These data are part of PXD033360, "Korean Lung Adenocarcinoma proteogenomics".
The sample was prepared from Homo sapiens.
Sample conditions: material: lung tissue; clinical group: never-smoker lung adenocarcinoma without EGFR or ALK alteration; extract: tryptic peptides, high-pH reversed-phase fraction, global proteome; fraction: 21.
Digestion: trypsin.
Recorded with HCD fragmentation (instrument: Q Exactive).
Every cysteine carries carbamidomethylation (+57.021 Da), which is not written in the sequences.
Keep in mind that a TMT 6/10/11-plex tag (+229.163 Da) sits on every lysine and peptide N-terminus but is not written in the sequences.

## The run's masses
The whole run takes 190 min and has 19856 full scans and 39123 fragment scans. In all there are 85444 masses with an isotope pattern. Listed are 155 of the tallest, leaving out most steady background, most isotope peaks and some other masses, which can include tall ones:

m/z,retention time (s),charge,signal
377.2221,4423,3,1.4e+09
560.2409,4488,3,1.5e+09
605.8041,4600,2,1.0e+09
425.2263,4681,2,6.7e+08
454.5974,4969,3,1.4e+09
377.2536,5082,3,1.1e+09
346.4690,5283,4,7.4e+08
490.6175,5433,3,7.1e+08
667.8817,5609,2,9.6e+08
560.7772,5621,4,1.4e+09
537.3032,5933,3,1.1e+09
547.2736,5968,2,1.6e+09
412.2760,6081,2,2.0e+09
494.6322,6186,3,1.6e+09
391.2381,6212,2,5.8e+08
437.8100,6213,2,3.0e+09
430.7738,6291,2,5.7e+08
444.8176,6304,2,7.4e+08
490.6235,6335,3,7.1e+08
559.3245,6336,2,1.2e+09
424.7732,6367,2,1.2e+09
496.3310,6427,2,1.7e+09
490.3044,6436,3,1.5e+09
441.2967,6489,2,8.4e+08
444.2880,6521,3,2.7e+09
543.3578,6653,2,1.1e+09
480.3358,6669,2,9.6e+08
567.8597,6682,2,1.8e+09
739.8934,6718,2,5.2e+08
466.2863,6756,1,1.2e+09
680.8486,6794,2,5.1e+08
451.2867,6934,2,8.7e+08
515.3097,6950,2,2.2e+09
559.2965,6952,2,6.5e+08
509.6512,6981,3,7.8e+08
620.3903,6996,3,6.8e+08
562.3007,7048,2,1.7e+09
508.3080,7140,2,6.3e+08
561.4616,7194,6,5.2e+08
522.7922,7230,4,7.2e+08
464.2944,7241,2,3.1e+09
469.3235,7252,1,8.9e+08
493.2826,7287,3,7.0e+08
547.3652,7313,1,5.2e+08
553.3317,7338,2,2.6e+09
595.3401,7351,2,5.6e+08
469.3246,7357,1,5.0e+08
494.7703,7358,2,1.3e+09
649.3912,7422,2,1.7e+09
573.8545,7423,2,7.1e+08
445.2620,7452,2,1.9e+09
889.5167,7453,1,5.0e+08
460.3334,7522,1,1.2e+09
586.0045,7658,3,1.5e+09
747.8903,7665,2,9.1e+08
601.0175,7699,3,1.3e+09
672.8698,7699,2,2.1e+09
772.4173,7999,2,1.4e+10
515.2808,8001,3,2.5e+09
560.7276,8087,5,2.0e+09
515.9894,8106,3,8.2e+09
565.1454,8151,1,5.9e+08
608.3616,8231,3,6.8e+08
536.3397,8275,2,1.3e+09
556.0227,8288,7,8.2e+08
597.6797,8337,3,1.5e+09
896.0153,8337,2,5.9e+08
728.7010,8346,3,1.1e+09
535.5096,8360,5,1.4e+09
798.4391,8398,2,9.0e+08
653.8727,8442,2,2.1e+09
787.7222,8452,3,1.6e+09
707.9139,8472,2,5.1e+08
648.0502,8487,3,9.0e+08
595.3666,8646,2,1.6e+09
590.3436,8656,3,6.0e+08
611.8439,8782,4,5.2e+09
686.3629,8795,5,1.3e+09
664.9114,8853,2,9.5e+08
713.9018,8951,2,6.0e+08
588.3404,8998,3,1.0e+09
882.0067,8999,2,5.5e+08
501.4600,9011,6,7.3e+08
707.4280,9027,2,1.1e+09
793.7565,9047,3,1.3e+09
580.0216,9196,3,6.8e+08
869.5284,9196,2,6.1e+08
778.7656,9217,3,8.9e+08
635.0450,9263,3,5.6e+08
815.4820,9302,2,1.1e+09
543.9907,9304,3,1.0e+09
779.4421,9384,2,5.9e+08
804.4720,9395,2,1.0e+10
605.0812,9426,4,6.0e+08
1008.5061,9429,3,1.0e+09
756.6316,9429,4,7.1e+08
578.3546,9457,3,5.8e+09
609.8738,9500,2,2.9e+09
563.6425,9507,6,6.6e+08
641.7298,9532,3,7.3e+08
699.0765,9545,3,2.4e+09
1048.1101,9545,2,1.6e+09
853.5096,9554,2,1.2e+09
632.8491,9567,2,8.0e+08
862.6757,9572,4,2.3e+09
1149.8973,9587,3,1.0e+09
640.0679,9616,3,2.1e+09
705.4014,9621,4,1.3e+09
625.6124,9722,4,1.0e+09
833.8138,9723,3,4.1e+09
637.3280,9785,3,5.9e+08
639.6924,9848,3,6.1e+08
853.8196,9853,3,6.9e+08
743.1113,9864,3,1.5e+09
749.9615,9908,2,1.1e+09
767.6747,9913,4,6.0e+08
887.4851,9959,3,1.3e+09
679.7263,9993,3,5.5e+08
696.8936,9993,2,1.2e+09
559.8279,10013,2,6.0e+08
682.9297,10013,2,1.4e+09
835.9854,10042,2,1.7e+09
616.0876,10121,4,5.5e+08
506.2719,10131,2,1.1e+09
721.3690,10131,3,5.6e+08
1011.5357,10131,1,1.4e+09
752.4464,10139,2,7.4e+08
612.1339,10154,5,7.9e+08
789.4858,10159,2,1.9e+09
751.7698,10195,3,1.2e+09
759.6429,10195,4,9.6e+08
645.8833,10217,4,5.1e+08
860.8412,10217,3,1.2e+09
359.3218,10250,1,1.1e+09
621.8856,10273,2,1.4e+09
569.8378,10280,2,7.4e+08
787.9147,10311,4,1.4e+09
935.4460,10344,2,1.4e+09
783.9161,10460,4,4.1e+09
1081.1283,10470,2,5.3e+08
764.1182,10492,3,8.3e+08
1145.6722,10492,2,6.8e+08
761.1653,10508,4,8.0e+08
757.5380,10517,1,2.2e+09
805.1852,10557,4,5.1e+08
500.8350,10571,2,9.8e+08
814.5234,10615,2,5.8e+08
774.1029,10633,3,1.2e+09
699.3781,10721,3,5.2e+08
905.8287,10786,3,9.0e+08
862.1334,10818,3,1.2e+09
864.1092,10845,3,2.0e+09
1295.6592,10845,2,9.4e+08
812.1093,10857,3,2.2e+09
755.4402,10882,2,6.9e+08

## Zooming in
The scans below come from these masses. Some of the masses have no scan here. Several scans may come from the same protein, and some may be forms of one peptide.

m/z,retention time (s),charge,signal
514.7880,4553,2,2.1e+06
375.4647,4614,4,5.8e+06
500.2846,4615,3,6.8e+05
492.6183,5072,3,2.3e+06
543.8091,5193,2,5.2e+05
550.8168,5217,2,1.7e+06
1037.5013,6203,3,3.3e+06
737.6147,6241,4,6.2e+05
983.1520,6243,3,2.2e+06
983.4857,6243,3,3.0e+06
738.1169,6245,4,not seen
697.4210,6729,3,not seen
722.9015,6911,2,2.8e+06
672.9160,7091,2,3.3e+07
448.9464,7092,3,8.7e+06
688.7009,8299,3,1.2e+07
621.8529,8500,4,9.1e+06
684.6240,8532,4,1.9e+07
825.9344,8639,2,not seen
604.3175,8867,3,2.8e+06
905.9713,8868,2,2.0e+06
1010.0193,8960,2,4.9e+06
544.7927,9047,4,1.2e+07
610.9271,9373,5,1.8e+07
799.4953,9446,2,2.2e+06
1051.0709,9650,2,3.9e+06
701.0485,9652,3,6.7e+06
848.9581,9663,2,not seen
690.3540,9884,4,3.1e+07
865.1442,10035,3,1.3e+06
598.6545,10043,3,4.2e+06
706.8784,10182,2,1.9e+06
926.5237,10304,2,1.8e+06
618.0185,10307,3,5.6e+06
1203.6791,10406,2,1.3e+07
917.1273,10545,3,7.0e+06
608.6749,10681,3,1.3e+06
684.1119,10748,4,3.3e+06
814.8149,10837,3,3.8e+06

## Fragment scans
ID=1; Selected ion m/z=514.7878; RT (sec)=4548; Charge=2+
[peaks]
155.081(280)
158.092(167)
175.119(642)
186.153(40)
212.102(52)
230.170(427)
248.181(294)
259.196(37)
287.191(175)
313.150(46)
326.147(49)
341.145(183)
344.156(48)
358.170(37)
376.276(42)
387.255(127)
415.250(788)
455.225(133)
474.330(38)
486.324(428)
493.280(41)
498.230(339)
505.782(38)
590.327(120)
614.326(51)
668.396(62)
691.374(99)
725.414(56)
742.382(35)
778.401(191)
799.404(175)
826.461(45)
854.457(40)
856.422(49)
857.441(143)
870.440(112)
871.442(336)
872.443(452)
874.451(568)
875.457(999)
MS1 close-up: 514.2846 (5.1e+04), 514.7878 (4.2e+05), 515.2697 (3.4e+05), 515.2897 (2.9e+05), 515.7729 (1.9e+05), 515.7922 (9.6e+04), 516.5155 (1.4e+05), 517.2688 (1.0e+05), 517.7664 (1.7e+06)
Leading candidate: GQVPGGER - secure
From: Mapk-regulated corepressor-interacting protein 1 (MCRIP1, C9JLW8)
Peak annotations:
158.092	y1-NH3
175.119	y1
212.102	int PGG
230.170	cleaved tag
259.196	a1
287.191	b1
341.145	int PGGE
344.156	y3-NH3
387.255	a2
415.250	b2
486.324	a3
498.230	y5-NH3
505.782	parent-H2O^2
614.326	y6
668.396	b5
725.414	b6
742.382	y7
826.461	a7
854.457	b7

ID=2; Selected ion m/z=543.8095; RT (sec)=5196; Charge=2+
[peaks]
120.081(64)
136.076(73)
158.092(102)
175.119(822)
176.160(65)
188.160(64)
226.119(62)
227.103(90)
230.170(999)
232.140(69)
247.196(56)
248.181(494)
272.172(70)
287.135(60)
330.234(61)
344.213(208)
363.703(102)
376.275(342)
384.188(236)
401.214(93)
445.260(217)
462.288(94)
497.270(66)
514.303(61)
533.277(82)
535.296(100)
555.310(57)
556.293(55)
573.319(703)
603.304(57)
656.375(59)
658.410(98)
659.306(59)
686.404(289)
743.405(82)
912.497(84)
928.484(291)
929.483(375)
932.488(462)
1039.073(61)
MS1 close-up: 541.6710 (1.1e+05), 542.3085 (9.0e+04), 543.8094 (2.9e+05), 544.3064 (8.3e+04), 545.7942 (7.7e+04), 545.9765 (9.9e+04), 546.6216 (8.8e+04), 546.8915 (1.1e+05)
Leading candidate: NTQLPER - secure
From: Serine-protein kinase ATM (ATM, Q13315)
Peak annotations:
158.092	y1-NH3
175.119	y1
227.103	int PE
230.170	cleaved tag
287.135	y2-NH3
344.213	b1
384.188	y3-NH3
401.214	y3
445.260	b2
497.270	y4-NH3
514.303	y4
535.296	parent-NH3^2
555.310	b3-H2O
556.293	b3-NH3
573.319	b3
658.410	a4
686.404	b4
743.405	y6
912.497	b6

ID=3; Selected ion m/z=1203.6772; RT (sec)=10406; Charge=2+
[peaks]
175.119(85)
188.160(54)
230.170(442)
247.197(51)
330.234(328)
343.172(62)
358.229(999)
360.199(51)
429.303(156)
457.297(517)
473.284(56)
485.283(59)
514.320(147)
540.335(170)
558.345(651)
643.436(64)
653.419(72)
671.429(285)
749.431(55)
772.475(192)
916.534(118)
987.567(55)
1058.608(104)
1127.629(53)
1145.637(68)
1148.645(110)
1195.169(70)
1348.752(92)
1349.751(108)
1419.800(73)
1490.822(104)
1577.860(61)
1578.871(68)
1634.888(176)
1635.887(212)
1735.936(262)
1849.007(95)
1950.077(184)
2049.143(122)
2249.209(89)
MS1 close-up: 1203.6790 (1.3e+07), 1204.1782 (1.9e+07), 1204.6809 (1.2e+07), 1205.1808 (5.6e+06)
Leading candidate: QVTITGSAASISLAQYLINAR - secure
From: Poly(rC)-binding protein 1 (PCBP1, Q15365)
Peak annotations:
175.119	y1
230.170	cleaved tag
330.234	a1
343.172	y3-NH3
358.229	b1
360.199	y3
429.303	a2
457.297	b2
473.284	y4
540.335	b3-H2O
558.345	b3
643.436	a4
653.419	b4-H2O
671.429	b4
749.431	y6
772.475	b5
916.534	b7
987.567	b8
1058.608	b9
1127.629	b10-H2O
1145.637	b10
1148.645	y10
1195.169	parent-NH3^2
1348.752	y12
1349.751	y12 iso1
1419.800	y13
1490.822	y14
1577.860	y15
1578.871	y15 iso1
1634.888	y16
1635.887	y16 iso1
1735.936	y17
1849.007	y18
1950.077	y19
2049.143	y20

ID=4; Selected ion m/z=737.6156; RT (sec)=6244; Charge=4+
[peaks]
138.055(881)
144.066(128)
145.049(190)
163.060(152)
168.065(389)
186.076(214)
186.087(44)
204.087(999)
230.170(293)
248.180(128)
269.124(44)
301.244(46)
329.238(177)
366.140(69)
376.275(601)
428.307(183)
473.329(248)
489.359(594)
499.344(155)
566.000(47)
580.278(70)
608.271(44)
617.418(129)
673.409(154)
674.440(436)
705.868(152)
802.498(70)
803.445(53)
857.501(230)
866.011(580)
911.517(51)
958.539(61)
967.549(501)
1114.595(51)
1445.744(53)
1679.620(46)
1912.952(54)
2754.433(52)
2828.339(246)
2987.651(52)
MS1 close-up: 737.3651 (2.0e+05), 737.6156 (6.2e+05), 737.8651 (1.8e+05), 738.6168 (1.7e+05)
Leading candidate: VVAN[Glycan:HexNAc2Hex5]GTGTQGQLK - probable
From: Beta-glucuronidase (GUSB, P08236)
Peak annotations:
138.055	ox HexNAc fragment
144.066	ox HexNAc fragment
168.065	ox HexNAc-2H2O
186.076	ox HexNAc-H2O
186.087	int AN
204.087	ox HexNAc
230.170	cleaved tag
301.244	a1
329.238	b1
366.140	ox HexHexNAc
376.275	y1
428.307	b2
489.359	y2
499.344	b3
617.418	y3
674.440	y4
802.498	y5
866.011	Y0^2
911.517	b8-H2O
967.549	Y1^2
1114.595	b10

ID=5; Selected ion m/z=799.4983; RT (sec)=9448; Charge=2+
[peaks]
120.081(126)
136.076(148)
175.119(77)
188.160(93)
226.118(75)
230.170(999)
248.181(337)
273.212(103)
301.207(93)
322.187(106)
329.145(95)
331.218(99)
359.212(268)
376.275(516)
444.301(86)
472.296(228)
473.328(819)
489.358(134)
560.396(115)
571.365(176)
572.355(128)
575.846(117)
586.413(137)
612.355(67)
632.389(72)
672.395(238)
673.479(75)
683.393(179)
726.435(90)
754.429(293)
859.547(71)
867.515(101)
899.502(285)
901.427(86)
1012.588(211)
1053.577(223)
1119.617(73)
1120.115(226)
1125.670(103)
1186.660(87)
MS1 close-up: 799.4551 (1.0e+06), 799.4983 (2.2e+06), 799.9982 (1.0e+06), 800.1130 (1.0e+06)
Leading candidate: ELVNDVILPK - secure
From: Neurobeachin-like protein 1 (NBEAL1, Q6ZS30)
Peak annotations:
230.170	cleaved tag
329.145	int VND
331.218	a1
359.212	b1
376.275	y1
444.301	a2
472.296	b2
473.328	y2
571.365	b3
586.413	y3
899.502	b6
1012.588	b7
1125.670	b8

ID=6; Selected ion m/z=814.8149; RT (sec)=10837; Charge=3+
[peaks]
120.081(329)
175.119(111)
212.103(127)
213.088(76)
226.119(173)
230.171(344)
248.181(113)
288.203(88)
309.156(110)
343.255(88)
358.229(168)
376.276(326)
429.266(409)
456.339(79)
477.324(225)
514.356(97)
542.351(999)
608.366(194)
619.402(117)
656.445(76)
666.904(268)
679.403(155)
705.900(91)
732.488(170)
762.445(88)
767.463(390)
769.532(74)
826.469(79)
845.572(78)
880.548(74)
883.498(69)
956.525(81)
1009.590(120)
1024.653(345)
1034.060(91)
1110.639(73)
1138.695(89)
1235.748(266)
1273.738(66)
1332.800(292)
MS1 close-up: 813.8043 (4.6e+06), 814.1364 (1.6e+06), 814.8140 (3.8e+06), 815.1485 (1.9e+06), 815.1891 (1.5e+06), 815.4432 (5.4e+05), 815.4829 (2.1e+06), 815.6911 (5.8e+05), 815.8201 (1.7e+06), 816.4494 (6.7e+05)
Leading candidate: QALPQLETPPNPSALLALLAR - secure
From: Calmodulin-regulated spectrin-associated protein 3 (CAMSAP3, Q9P1Y5)
Peak annotations:
175.119	y1
212.103	int PN
226.119	int PQ
230.171	cleaved tag
309.156	int PPN
358.229	b1
429.266	b2
514.356	a3
542.351	b3
656.445	y6
666.904	y13^2
767.463	b5
769.532	y7
880.548	b6
1009.590	b7
1024.653	y10
1110.639	b8
1138.695	y11
1235.748	y12
1332.800	y13

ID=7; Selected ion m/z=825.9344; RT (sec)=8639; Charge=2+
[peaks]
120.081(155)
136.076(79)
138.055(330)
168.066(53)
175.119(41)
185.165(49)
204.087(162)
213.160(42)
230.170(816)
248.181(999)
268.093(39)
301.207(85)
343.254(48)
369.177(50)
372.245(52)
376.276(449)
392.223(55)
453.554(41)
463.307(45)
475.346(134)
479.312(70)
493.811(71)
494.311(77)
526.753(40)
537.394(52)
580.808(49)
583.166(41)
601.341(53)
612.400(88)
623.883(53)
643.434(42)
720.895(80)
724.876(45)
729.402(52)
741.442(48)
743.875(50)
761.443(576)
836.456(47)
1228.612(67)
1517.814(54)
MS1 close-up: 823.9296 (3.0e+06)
Leading candidate: not identified

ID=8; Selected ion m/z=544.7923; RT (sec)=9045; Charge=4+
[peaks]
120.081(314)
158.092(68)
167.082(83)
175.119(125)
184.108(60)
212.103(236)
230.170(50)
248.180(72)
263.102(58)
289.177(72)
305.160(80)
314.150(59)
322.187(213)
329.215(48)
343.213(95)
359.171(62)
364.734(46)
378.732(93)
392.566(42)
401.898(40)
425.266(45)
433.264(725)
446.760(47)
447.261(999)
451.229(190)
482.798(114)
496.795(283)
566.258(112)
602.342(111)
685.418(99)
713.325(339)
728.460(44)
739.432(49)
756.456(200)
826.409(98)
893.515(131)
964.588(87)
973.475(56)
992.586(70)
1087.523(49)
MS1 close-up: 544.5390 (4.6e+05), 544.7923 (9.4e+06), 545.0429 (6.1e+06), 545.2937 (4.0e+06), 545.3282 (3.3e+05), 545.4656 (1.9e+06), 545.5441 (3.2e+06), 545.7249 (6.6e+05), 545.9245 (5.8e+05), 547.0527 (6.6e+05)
Leading candidate: RVAEAHVPNFIFDEFR - secure
From: WASH complex subunit 5 (WASHC5, Q12768)
Peak annotations:
120.081	imm(F)
158.092	y1-NH3
175.119	y1
184.108	int PN-CO
212.103	int PN
230.170	cleaved tag
263.102	int FD
305.160	y2-NH3
322.187	y2
343.213	b4^2
359.171	int PNF
378.732	b5^2
401.898	b9^3
447.261	b6^2
451.229	y3
496.795	b7^2
566.258	y4
602.342	b9^2
685.418	b4
713.325	y5
728.460	a5
739.432	b5-NH3
756.456	b5
826.409	y6
893.515	b6
964.588	a7
973.475	y7
992.586	b7
1087.523	y8

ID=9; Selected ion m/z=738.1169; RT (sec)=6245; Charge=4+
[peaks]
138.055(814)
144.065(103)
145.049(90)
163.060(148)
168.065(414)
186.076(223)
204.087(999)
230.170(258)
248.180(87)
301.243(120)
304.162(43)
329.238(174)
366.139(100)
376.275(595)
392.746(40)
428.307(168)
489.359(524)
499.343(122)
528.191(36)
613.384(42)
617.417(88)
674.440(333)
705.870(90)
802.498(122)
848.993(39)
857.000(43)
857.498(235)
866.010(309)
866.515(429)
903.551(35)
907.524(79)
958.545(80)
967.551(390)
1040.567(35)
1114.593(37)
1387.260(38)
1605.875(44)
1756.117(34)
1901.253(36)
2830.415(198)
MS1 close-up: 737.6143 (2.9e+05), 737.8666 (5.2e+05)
Leading candidate: VVANGTGTQGQLK plus an N-glycan near 1216 Da; its composition is open, taking the precursor as the M+2 isotope peak - probable
From: Beta-glucuronidase (GUSB, P08236)
Peak annotations:
138.055	ox HexNAc fragment
144.065	ox HexNAc fragment
168.065	ox HexNAc-2H2O
186.076	ox HexNAc-H2O
204.087	ox HexNAc
230.170	cleaved tag
301.243	a1
329.238	b1
366.139	ox HexHexNAc
376.275	y1
428.307	b2
489.359	y2
499.343	b3
528.191	ox Hex2HexNAc
613.384	b4
617.417	y3
674.440	y4
802.498	y5
866.010	Y0^2
866.515	Y0^2 iso1
903.551	y6
967.551	Y1^2

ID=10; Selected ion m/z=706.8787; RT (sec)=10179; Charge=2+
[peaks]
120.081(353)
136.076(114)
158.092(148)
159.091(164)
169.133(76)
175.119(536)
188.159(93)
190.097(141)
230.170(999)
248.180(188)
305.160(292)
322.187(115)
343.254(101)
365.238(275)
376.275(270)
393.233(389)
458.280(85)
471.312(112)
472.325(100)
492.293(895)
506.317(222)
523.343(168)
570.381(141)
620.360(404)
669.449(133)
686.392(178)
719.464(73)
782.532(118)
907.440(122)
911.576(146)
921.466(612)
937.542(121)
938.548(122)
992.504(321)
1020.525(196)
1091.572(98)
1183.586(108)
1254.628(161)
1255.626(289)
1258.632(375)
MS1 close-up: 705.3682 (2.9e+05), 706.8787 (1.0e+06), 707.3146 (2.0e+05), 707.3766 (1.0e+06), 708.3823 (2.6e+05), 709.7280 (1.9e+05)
Leading candidate: YLNWDAVFR - secure
From: Serine-protein kinase ATM (ATM, Q13315)
Peak annotations:
120.081	imm(F)
136.076	imm(Y)
158.092	y1-NH3
159.091	imm(W)
175.119	y1
230.170	cleaved tag
305.160	y2-NH3
322.187	y2
365.238	a1
393.233	b1
492.293	y4
506.317	b2
620.360	b3
907.440	y7
921.466	b5
992.504	b6
1020.525	y8
1091.572	b7

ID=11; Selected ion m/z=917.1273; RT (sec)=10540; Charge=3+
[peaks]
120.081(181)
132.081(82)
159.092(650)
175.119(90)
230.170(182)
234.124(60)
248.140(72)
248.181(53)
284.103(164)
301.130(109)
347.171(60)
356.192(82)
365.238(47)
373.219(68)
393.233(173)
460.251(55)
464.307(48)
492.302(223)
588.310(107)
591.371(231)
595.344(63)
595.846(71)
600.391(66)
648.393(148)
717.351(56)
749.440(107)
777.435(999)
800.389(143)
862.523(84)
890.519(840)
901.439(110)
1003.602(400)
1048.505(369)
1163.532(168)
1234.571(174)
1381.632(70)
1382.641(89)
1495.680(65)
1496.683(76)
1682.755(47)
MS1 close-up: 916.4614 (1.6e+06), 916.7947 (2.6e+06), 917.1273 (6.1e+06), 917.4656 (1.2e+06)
Leading candidate: YVVGELIWNFADFM[Oxidation]TEQSPTR isolated at M+1 - probable
From: Beta-glucuronidase (GUSB, P08236)
Peak annotations:
120.081	imm(F)
159.092	imm(W)
175.119	y1
230.170	cleaved tag
301.130	int WN
356.192	y3-NH3
365.238	a1
373.219	y3
393.233	b1
460.251	y4
464.307	a2
492.302	b2
588.310	y5
591.371	b3
648.393	b4
717.351	y6
749.440	a5
777.435	b5
800.389	y7-H2O
862.523	a6
890.519	b6
901.439	y8-CH4SO
1003.602	b7
1048.505	y9-CH4SO
1163.532	y10-CH4SO
1234.571	y11-CH4SO
1381.632	y12-CH4SO
1382.641	y12-CH4SO iso1
1495.680	y13-CH4SO
1496.683	y13-CH4SO iso1

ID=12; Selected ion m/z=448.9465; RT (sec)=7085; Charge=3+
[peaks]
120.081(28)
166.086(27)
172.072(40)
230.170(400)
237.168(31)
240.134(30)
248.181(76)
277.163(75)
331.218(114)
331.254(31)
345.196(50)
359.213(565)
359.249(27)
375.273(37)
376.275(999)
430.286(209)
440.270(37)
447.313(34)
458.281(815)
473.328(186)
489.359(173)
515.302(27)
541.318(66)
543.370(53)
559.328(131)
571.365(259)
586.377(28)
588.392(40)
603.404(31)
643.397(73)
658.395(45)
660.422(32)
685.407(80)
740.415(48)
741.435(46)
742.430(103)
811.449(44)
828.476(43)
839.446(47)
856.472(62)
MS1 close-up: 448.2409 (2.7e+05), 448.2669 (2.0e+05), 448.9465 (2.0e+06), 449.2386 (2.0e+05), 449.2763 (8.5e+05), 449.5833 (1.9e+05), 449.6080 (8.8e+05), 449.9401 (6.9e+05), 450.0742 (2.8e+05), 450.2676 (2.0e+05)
Leading candidate: EVINGNIK - secure
From: Eukaryotic translation initiation factor 3 subunit G (EIF3G, O75821)
Peak annotations:
172.072	int NG
230.170	cleaved tag
331.218	a1
359.213	b1
359.249	y1-NH3
376.275	y1
430.286	a2
440.270	b2-H2O
458.281	b2
489.359	y2
543.370	a3
571.365	b3
586.377	y3-NH3
603.404	y3
643.397	y4-NH3
660.422	y4
685.407	b4
742.430	b5
828.476	a6
839.446	b6-NH3
856.472	b6

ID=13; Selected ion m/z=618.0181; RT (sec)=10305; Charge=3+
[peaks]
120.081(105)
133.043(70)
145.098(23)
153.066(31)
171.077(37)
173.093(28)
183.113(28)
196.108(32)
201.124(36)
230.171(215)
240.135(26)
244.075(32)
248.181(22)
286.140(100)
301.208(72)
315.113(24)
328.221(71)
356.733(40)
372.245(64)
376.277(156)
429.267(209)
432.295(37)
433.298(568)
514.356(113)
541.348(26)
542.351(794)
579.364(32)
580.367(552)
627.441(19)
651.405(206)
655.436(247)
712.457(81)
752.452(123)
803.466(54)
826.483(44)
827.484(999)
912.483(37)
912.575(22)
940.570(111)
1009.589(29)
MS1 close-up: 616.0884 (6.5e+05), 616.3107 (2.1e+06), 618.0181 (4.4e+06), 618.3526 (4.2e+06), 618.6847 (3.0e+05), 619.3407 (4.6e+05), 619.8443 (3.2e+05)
Leading candidate: AAGLIGDLCTAFGK - secure
From: Importin subunit beta-1 (KPNB1, Q14974)
Peak annotations:
120.081	imm(F)
133.043	imm(C(cam))
145.098	int TA-CO
173.093	int TA
230.171	cleaved tag
286.140	int IGD
301.208	b1
372.245	b2
376.277	y1
429.267	b3
433.298	y2
514.356	a4
542.351	b4
580.367	y3
627.441	a5
651.405	y4
655.436	b5
712.457	b6
752.452	y5
827.484	b7
912.483	y6
912.575	a8
940.570	b8

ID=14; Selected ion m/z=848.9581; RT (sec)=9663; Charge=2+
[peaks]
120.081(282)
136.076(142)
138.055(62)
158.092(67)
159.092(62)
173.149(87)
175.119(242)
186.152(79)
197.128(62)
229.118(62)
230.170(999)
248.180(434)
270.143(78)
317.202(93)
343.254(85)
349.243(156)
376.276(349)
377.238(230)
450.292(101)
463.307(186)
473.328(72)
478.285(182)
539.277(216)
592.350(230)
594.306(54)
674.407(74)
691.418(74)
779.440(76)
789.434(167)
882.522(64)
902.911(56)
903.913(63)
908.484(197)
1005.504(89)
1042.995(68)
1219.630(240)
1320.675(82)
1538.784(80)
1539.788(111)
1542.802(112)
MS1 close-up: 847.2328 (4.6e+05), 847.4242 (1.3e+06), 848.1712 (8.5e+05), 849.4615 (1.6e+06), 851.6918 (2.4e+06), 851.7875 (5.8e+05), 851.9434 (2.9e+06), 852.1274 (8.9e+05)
Leading candidate: FTPVDESVTFIGR - secure
From: WASH complex subunit 5 (WASHC5, Q12768)
Peak annotations:
120.081	imm(F)
158.092	y1-NH3
175.119	y1
230.170	cleaved tag
349.243	a1
377.238	b1
450.292	a2
478.285	b2
674.407	b4
779.440	y7
789.434	b5
908.484	y8
1005.504	b7
1219.630	y11
1320.675	y12

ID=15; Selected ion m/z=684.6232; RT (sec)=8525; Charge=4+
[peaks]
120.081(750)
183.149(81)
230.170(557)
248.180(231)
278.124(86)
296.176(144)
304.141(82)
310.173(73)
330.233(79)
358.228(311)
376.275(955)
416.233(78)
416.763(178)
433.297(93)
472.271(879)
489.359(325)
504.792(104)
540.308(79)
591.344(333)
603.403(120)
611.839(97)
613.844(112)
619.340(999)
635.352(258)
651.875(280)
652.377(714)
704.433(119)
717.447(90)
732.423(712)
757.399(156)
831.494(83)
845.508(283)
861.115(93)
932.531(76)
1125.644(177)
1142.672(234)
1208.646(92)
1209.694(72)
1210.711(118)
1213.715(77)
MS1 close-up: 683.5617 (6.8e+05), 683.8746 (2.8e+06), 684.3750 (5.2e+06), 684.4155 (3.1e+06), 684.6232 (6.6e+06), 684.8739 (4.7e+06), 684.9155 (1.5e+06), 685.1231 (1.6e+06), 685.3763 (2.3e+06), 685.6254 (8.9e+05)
Leading candidate: QNFLLFDM[Oxidation]TTHPLTNNNIK - secure
From: Golgi phosphoprotein 3 (GOLPH3, Q9H4A6)
Peak annotations:
120.081	imm(F)
230.170	cleaved tag
330.233	a1
358.228	b1
376.275	y1
472.271	b2
489.359	y2
591.344	a3
603.403	y3
619.340	b3
704.433	a4
717.447	y4
732.423	b4
831.494	y5
845.508	b5
932.531	y6
1125.644	y8-NH3
1142.672	y8

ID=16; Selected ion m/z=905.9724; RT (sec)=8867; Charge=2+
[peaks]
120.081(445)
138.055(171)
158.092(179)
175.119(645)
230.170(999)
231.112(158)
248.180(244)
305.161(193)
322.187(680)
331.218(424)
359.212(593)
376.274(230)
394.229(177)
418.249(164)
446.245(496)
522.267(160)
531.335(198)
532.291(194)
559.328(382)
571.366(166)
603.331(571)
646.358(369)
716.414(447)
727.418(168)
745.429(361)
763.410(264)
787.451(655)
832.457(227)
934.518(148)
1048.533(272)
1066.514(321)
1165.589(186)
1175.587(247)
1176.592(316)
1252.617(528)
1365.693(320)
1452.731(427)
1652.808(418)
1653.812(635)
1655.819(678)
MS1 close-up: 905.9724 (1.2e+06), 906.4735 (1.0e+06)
Leading candidate: ESISVSSEQLAQ[Deamidated]FR - secure
From: Carbonic anhydrase 1 (CA1, P00915)
Peak annotations:
120.081	imm(F)
158.092	y1-NH3
175.119	y1
230.170	cleaved tag
305.161	y2-NH3
322.187	y2
331.218	a1
359.212	b1
418.249	a2
446.245	b2
522.267	y4
531.335	a3
559.328	b3
646.358	b4
727.418	b5-H2O
745.429	b5
763.410	y6
832.457	b6
1048.533	b8
1066.514	y9
1165.589	y10
1176.592	b9
1252.617	y11
1365.693	y12
1452.731	y13

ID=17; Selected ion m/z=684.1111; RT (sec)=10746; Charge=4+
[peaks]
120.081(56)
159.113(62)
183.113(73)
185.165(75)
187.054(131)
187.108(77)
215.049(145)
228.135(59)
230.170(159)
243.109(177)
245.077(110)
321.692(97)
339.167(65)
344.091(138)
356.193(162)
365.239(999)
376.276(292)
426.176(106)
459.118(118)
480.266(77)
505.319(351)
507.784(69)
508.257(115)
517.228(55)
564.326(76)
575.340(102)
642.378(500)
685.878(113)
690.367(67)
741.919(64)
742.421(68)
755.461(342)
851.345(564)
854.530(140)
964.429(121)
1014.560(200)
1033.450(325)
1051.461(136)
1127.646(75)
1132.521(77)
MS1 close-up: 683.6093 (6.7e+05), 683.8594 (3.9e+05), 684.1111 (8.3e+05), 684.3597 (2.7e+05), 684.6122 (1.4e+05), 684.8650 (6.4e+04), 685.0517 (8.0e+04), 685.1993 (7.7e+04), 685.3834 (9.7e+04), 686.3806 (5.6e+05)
Leading candidate: unidentified

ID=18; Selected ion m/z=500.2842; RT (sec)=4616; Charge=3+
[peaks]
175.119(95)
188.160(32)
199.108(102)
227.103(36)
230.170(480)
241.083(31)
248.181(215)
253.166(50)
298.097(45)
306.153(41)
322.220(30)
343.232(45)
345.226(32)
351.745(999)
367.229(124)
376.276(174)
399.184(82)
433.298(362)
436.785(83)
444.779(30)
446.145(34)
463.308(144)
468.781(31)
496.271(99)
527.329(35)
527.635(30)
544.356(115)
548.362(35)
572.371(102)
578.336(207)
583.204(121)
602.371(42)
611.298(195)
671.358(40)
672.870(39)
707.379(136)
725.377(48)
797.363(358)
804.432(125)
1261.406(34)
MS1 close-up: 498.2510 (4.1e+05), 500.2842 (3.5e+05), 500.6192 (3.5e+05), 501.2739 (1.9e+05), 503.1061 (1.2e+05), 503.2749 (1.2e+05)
Leading candidate: HEDADIRGK - probable
From: Beta-glucuronidase (GUSB, P08236)
Peak annotations:
230.170	cleaved tag
306.153	b3^2
343.232	y4-NH3^2
351.745	y4^2
367.229	b1
376.276	y1
399.184	b5^2
433.298	y2
444.779	y6^2
496.271	b2
572.371	y3-NH3
611.298	b3
797.363	b5

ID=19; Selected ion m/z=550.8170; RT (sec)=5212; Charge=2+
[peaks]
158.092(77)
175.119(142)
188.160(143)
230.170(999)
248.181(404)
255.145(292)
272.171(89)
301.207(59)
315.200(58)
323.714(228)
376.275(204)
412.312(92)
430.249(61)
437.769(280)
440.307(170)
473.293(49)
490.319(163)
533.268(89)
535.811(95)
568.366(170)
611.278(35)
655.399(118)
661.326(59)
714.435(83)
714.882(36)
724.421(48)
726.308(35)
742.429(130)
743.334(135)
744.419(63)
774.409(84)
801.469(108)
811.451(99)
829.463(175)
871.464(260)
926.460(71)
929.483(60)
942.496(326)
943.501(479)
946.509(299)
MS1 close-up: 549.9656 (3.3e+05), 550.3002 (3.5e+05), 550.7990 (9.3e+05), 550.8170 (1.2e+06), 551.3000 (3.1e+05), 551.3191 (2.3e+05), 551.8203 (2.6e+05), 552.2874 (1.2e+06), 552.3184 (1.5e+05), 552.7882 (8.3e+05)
Leading candidate: PLQSSSPR - secure
From: MICAL-like protein 2 (MICALL2, Q8IY33)
Peak annotations:
158.092	y1-NH3
175.119	y1
230.170	cleaved tag
255.145	y2-NH3
272.171	y2
412.312	a2
440.307	b2
533.268	y5
568.366	b3
655.399	b4
661.326	y6
714.435	a5
724.421	b5-H2O
742.429	b5
774.409	y7
801.469	a6
811.451	b6-H2O
829.463	b6

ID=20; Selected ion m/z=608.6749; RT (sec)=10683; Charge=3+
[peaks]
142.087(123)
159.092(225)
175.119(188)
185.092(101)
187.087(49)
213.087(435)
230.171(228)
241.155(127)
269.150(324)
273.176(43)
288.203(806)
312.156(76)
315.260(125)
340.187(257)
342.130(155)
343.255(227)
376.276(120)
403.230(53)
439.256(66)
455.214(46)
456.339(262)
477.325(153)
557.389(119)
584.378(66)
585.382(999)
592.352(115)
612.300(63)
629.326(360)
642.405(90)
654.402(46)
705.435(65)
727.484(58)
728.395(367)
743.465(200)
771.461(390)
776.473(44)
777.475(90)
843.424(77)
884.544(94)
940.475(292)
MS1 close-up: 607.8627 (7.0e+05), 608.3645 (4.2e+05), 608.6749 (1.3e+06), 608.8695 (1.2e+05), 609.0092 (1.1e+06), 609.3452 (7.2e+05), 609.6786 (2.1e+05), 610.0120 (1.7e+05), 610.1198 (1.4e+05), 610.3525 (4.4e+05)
Leading candidate: LLEWLPDVPEDIR - secure
From: Patatin-like phospholipase domain-containing protein 2 (PNPLA2, Q96AD5)
Peak annotations:
159.092	imm(W)
175.119	y1
185.092	int PD-CO
213.087	int PD
230.171	cleaved tag
288.203	y2
312.156	int PDV
315.260	a1
342.130	int PED
343.255	b1
403.230	y3
455.214	int PEDI
456.339	b2
557.389	a3
585.382	b3
612.300	y5-NH3
629.326	y5
728.395	y6
743.465	a4
771.461	b4
843.424	y7
884.544	b5
940.475	y8

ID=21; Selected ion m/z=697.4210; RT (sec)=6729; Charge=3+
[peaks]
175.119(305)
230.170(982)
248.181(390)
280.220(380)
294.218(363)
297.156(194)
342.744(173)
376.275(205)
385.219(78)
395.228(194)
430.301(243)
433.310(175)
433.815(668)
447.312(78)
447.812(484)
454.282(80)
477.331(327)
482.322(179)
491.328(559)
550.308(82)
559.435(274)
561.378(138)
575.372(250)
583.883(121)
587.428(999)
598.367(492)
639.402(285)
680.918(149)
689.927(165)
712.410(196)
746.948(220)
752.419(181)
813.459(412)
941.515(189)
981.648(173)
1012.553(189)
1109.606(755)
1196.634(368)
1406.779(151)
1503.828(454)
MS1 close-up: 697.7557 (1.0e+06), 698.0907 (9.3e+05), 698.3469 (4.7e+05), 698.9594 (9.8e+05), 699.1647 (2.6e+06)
Leading candidate: KPPLSPAQTNPVVQR - secure
From: MICAL-like protein 2 (MICALL2, Q8IY33)
Peak annotations:
175.119	y1
230.170	cleaved tag
294.218	b1^2
297.156	int PAQ
342.744	b2^2
385.219	y3-NH3
395.228	int PPLS
447.812	b4^2
482.322	b5-H2O^2
491.328	b5^2
559.435	a1
575.372	b7^2
587.428	b1
598.367	y5
639.402	b8^2
680.918	b9-H2O^2
689.927	b9^2
712.410	y6
746.948	b10^2
752.419	y14^2
813.459	y7
941.515	y8
981.648	b5
1012.553	y9
1109.606	y10
1196.634	y11
1406.779	y13
1503.828	y14

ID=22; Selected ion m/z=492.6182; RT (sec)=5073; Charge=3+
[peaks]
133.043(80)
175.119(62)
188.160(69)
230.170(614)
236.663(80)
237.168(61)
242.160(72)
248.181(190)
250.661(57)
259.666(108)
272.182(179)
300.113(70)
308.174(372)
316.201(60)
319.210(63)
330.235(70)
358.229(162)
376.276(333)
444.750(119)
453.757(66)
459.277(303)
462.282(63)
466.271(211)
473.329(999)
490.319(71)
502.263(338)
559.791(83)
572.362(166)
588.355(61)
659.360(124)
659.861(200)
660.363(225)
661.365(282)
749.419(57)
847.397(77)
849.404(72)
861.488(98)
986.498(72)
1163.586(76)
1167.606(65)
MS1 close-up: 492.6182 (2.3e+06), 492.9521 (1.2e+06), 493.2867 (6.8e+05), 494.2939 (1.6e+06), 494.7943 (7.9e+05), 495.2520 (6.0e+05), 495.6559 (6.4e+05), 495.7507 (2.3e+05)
Leading candidate: QTLCRDPK - secure
From: BTB/POZ domain-containing protein KCTD5 (KCTD5, Q9NXV2)
Peak annotations:
133.043	imm(C(cam))
230.170	cleaved tag
237.168	y2^2
330.235	a1
358.229	b1
376.276	y1
444.750	b5^2
459.277	b2
473.329	y2
502.263	b6^2
572.362	b3
588.355	y3
986.498	b6-NH3

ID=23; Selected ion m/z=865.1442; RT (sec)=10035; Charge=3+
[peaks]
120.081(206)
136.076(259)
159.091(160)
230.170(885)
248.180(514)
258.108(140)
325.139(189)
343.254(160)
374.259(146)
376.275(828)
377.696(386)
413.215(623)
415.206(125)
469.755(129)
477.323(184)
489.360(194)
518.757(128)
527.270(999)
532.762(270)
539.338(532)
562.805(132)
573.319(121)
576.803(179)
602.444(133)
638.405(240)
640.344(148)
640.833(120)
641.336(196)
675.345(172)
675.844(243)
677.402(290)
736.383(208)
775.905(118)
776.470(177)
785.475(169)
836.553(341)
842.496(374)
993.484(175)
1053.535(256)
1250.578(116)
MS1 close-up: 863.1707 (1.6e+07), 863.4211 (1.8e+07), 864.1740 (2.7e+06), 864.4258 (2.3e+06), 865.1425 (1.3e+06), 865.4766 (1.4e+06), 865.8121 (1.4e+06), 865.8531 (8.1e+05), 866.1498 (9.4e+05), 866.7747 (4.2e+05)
Leading candidate: LCHNALDVQSLSALGFVYK - secure
From: Interferon-induced protein with tetratricopeptide repeats 5 (IFIT5, Q13325)
Peak annotations:
120.081	imm(F)
136.076	imm(Y)
230.170	cleaved tag
343.254	b1
376.275	y1
377.696	b4^2
413.215	b5^2
469.755	b6^2
518.757	b7-NH3^2
527.270	b7^2
539.338	y2
576.803	b8^2
638.405	y3
640.344	b3
640.833	b9^2
675.345	b10-H2O^2
675.844	b10-H2O^2 iso1
785.475	y4
842.496	y5
1053.535	b7

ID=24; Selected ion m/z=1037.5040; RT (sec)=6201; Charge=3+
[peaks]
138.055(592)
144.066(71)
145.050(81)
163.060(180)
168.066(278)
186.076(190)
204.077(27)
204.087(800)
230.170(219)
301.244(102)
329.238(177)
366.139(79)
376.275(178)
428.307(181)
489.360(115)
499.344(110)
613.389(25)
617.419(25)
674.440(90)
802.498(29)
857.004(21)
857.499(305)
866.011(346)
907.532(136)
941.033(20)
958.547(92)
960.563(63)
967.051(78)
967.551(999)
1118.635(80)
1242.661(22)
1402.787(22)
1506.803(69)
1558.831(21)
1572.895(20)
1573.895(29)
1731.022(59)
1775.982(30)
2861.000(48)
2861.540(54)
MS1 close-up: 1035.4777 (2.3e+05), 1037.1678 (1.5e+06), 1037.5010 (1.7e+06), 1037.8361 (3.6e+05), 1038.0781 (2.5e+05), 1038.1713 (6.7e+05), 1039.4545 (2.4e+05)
Leading candidate: VVAN[Glycan:HexNAc2Hex6]GTGTQGQLK isolated at M+1 - probable
From: Beta-glucuronidase (GUSB, P08236)
Peak annotations:
138.055	ox HexNAc fragment
144.066	ox HexNAc fragment
168.066	ox HexNAc-2H2O
186.076	ox HexNAc-H2O
204.087	ox HexNAc
230.170	cleaved tag
301.244	a1
329.238	b1
366.139	ox HexHexNAc
376.275	y1
428.307	b2
489.360	y2
499.344	b3
613.389	b4
617.419	y3
674.440	y4
802.498	y5
866.011	Y0^2
960.563	y7
967.551	Y1^2
1118.635	y9
1242.661	b11
1402.787	y12
1731.022	Y0

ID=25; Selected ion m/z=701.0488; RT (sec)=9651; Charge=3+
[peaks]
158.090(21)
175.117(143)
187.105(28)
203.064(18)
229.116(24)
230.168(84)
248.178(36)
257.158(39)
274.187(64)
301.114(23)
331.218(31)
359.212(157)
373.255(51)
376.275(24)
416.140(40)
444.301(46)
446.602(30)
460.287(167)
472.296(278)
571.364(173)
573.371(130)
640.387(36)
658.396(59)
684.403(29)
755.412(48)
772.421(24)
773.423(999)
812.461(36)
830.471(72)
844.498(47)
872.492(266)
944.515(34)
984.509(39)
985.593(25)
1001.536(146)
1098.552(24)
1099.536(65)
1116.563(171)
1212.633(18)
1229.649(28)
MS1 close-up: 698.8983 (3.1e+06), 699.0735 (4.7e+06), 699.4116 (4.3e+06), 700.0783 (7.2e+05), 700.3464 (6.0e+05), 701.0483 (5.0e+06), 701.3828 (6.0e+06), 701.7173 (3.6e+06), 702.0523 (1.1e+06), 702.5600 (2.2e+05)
Leading candidate: EIVSDVIDGNEQLSVVR - secure
From: Echinoderm microtubule-associated protein-like 3 (EML3, Q32P44)
Peak annotations:
158.090	y1-NH3
175.117	y1
187.105	int VS
203.064	int SD
229.116	int ID
230.168	cleaved tag
257.158	y2-NH3
274.187	y2
301.114	int GNE
331.218	a1
359.212	b1
373.255	y3
416.140	int DGNE
444.301	a2
460.287	y4
472.296	b2
571.364	b3
573.371	y5
640.387	b4-H2O
658.396	b4
684.403	y6-NH3
755.412	b5-H2O
773.423	b5
812.461	y7-H2O
830.471	y7
844.498	a6
872.492	b6
944.515	y8
984.509	y9-NH3
1001.536	y9
1098.552	y10-H2O
1099.536	y10-NH3
1116.563	y10
1229.649	y11

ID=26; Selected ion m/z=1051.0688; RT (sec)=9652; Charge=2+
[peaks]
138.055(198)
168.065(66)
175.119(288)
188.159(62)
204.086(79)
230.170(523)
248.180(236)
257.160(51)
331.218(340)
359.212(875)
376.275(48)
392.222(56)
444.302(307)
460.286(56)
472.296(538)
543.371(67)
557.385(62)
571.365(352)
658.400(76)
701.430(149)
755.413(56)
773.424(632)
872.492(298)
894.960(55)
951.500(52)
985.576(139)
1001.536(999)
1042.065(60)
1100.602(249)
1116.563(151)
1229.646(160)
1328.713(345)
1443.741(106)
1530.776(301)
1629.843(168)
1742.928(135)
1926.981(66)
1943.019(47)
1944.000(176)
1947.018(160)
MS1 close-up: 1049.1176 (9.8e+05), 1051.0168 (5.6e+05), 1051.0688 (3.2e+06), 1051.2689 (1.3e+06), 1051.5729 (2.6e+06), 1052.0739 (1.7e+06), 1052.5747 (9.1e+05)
The same neutral mass as scan 25, at another charge and at about the same time. The peaks in common include that scan's b4, b5, b6, y1, y4, y9, y10 and y11.
Leading candidate: EIVSDVIDGNEQLSVVR - secure
From: Echinoderm microtubule-associated protein-like 3 (EML3, Q32P44)
Peak annotations:
175.119	y1
230.170	cleaved tag
257.160	y2-NH3
331.218	a1
359.212	b1
444.302	a2
460.286	y4
472.296	b2
543.371	a3
571.365	b3
658.400	b4
701.430	y6
755.413	b5-H2O
773.424	b5
872.492	b6
985.576	b7
1001.536	y9
1042.065	parent-H2O^2
1100.602	b8
1116.563	y10
1229.646	y11
1328.713	y12
1443.741	y13
1530.776	y14
1629.843	y15
1742.928	y16

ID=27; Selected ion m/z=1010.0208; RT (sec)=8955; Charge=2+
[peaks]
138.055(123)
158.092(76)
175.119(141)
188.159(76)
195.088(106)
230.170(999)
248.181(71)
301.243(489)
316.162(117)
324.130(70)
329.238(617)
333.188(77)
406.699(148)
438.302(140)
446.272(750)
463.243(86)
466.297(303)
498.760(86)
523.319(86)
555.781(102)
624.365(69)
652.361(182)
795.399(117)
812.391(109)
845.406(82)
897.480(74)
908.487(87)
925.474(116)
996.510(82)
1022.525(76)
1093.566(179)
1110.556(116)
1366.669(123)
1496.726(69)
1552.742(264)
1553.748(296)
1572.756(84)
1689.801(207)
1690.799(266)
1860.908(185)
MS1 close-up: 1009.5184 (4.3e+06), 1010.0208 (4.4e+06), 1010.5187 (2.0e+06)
Leading candidate: VHGECIANLSFDITGR isolated at M+1 - secure
From: Transducin beta-like protein 2 (TBL2, Q9Y4P3)
Peak annotations:
158.092	y1-NH3
175.119	y1
195.088	int HG
230.170	cleaved tag
301.243	a1
316.162	y3-NH3
324.130	int HGE
329.238	b1
333.188	y3
438.302	a2
446.272	y4
466.297	b2
523.319	b3
555.781	b8^2
624.365	a4
652.361	b4
795.399	y7
812.391	b5
845.406	y15^2
897.480	a6
908.487	y8
925.474	b6
996.510	b7
1022.525	y9
1093.566	y10
1110.556	b8
1366.669	y12
1552.742	y14
1553.748	y14 iso1
1572.756	b12
1689.801	y15
1690.799	y15 iso1

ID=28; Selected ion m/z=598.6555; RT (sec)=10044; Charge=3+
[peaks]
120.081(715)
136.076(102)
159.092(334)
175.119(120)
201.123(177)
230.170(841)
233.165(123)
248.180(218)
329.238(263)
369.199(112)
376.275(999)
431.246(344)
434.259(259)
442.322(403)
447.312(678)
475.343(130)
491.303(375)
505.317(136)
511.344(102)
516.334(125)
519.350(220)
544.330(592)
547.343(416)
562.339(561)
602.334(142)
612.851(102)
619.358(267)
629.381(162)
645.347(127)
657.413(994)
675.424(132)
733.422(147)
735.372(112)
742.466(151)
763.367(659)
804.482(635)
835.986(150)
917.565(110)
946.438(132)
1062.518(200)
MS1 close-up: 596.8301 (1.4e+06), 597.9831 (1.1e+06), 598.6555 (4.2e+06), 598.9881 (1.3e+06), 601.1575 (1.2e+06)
Leading candidate: FGLWLDADLYHGR isolated at M+2 - favoured
From: Nuclear receptor coactivator 7 (NCOA7, Q8NI08), if the peptide is right
Peak annotations:
120.081	imm(F)
136.076	imm(Y)
159.092	imm(W)
175.119	y1
230.170	cleaved tag
369.199	y3
434.259	b2
519.350	a3
547.343	b3
645.347	y5
733.422	b4
946.438	y8

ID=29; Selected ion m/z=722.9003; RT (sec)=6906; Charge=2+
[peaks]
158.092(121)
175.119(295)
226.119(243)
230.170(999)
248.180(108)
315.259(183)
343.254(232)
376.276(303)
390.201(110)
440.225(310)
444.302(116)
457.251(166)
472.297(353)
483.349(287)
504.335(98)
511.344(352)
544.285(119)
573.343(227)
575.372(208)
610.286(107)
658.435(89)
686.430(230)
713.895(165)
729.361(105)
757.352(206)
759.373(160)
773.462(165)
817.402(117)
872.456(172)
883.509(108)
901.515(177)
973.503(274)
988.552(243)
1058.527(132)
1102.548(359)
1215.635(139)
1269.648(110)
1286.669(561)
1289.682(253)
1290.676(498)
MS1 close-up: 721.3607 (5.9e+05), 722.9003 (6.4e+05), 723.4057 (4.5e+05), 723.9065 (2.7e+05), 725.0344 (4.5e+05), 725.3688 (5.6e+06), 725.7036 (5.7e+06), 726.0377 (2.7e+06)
Leading candidate: LETLSQSPQGR - secure
From: Poly(rC)-binding protein 1 (PCBP1, Q15365)
Peak annotations:
158.092	y1-NH3
175.119	y1
226.119	int PQ
230.170	cleaved tag
315.259	a1
343.254	b1
440.225	y4-NH3
444.302	a2
457.251	y4
472.297	b2
544.285	y5
573.343	b3
658.435	a4
686.430	b4
713.895	parent-H2O^2
759.373	y7
773.462	b5
872.456	y8
883.509	b6-H2O
901.515	b6
973.503	y9
988.552	b7
1102.548	y10

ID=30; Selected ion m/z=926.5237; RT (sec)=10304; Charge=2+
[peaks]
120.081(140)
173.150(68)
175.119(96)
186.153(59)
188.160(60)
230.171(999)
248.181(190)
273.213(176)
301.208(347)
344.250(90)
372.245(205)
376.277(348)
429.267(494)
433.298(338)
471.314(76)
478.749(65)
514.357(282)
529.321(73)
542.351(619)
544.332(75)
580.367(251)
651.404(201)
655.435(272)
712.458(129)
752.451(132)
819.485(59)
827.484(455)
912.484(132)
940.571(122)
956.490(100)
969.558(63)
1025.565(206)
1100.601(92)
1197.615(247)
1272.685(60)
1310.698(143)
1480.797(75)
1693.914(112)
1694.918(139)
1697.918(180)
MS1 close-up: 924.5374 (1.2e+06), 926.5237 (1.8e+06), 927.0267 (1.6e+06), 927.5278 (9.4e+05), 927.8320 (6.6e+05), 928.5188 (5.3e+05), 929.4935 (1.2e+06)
The same neutral mass as scan 13, at another charge and at about the same time. Recurring here: that scan's b7, b8, y1, y2, y3, y4, y5 and y6.
Leading candidate: AAGLIGDLCTAFGK - secure
From: Importin subunit beta-1 (KPNB1, Q14974)
Peak annotations:
120.081	imm(F)
230.171	cleaved tag
273.213	a1
301.208	b1
344.250	a2
372.245	b2
376.277	y1
429.267	b3
433.298	y2
514.357	a4
542.351	b4
580.367	y3
651.404	y4
655.435	b5
712.458	b6
752.451	y5
827.484	b7
912.484	y6
940.571	b8
1025.565	y7
1100.601	b9
1197.615	y9
1272.685	b11
1310.698	y10
1480.797	y12

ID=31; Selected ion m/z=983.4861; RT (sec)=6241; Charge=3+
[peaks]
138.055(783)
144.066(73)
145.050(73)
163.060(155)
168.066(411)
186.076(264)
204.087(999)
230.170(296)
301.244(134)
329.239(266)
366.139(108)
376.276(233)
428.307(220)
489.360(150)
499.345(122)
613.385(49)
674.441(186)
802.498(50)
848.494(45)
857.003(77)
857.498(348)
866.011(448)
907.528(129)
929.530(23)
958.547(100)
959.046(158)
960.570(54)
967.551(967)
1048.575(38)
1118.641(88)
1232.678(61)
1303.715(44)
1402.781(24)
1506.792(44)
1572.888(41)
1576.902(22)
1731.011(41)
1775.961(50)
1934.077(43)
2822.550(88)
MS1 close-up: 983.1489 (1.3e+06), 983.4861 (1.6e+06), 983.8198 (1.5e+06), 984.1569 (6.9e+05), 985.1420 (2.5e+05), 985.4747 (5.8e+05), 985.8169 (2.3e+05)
Leading candidate: VVAN[Glycan:HexNAc2Hex5]GTGTQGQLK isolated at M+1 - probable
From: Beta-glucuronidase (GUSB, P08236)
Peak annotations:
138.055	ox HexNAc fragment
144.066	ox HexNAc fragment
168.066	ox HexNAc-2H2O
186.076	ox HexNAc-H2O
204.087	ox HexNAc
230.170	cleaved tag
301.244	a1
329.239	b1
366.139	ox HexHexNAc
376.276	y1
428.307	b2
489.360	y2
499.345	b3
613.385	b4
674.441	y4
802.498	y5
866.011	Y0^2
929.530	b8
960.570	y7
967.551	Y1^2
1118.641	y9
1232.678	y10
1303.715	y11
1402.781	y12
1731.011	Y0

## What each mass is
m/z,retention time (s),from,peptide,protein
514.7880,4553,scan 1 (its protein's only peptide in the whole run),GQVPGGER,MCRIP1 (rests on one peptide)
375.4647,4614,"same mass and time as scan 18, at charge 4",HEDADIRGK,GUSB
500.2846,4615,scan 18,HEDADIRGK,GUSB
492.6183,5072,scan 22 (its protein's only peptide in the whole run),QTLCRDPK,KCTD5 (rests on one peptide)
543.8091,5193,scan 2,NTQLPER,ATM
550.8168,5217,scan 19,PLQSSSPR,MICALL2
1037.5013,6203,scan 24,VVAN[Glycan:HexNAc2Hex6]GTGTQGQLK isolated at M+1,GUSB
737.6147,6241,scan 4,VVAN[Glycan:HexNAc2Hex5]GTGTQGQLK,GUSB
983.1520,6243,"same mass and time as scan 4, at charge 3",VVAN[Glycan:HexNAc2Hex5]GTGTQGQLK,GUSB
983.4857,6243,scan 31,VVAN[Glycan:HexNAc2Hex5]GTGTQGQLK isolated at M+1,GUSB
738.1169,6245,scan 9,"VVANGTGTQGQLK carrying about 1216 Da of N-glycan of unsettled composition, taking the precursor as the M+2 isotope peak",GUSB
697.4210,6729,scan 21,KPPLSPAQTNPVVQR,MICALL2
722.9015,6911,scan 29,LETLSQSPQGR,PCBP1
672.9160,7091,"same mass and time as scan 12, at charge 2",EVINGNIK,EIF3G
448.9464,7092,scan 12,EVINGNIK,EIF3G
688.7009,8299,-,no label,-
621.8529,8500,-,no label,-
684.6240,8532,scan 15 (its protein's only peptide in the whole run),QNFLLFDM[Oxidation]TTHPLTNNNIK,GOLPH3 (rests on one peptide)
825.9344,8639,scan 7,no label,-
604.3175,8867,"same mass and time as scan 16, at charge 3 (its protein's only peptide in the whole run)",ESISVSSEQLAQ[Deamidated]FR,CA1 (rests on one peptide)
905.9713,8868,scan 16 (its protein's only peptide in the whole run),ESISVSSEQLAQ[Deamidated]FR,CA1 (rests on one peptide)
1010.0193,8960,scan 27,VHGECIANLSFDITGR isolated at M+1,TBL2
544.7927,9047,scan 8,RVAEAHVPNFIFDEFR,WASHC5
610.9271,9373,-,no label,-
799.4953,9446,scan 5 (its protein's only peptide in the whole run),ELVNDVILPK,NBEAL1 (rests on one peptide)
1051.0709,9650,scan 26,EIVSDVIDGNEQLSVVR,EML3
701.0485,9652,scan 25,EIVSDVIDGNEQLSVVR,EML3
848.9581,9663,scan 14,FTPVDESVTFIGR,WASHC5
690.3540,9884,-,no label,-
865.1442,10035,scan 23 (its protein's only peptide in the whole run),LCHNALDVQSLSALGFVYK,IFIT5 (rests on one peptide)
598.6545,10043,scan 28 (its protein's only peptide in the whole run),FGLWLDADLYHGR isolated at M+2 (uncertain),"NCOA7, if the peptide is right (rests on one peptide)"
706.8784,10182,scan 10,YLNWDAVFR,ATM
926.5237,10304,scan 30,AAGLIGDLCTAFGK,KPNB1
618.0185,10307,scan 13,AAGLIGDLCTAFGK,KPNB1
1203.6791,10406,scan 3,QVTITGSAASISLAQYLINAR,PCBP1
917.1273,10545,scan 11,YVVGELIWNFADFM[Oxidation]TEQSPTR isolated at M+1,GUSB
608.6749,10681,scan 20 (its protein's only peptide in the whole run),LLEWLPDVPEDIR,PNPLA2 (rests on one peptide)
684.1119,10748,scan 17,no label,-
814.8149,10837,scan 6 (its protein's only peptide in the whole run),QALPQLETPPNPSALLALLAR,CAMSAP3 (rests on one peptide)

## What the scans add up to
- Scans 2 and 10: 2 peptides of Serine-protein kinase ATM (ATM, Q13315). These scans cover residues 54-62 and 2267-2273 of its 3056 residues.
- Scans 3 and 29: 2 peptides of Poly(rC)-binding protein 1 (PCBP1, Q15365). These scans cover residues 167-177 and 326-346 of its 356 residues.
- Scans 4, 9, 11, 18, 24 and 31: 3 peptides of Beta-glucuronidase (GUSB, P08236). These scans cover residues 269-281, 351-359 and 580-600 of its 651 residues.
- Scans 8 and 14: 2 peptides of WASH complex subunit 5 (WASHC5, Q12768). These scans cover residues 811-823 and 1141-1156 of its 1159 residues.
- Scans 19 and 21: 2 peptides of MICAL-like protein 2 (MICALL2, Q8IY33). These scans cover residues 149-163 and 499-506 of its 904 residues.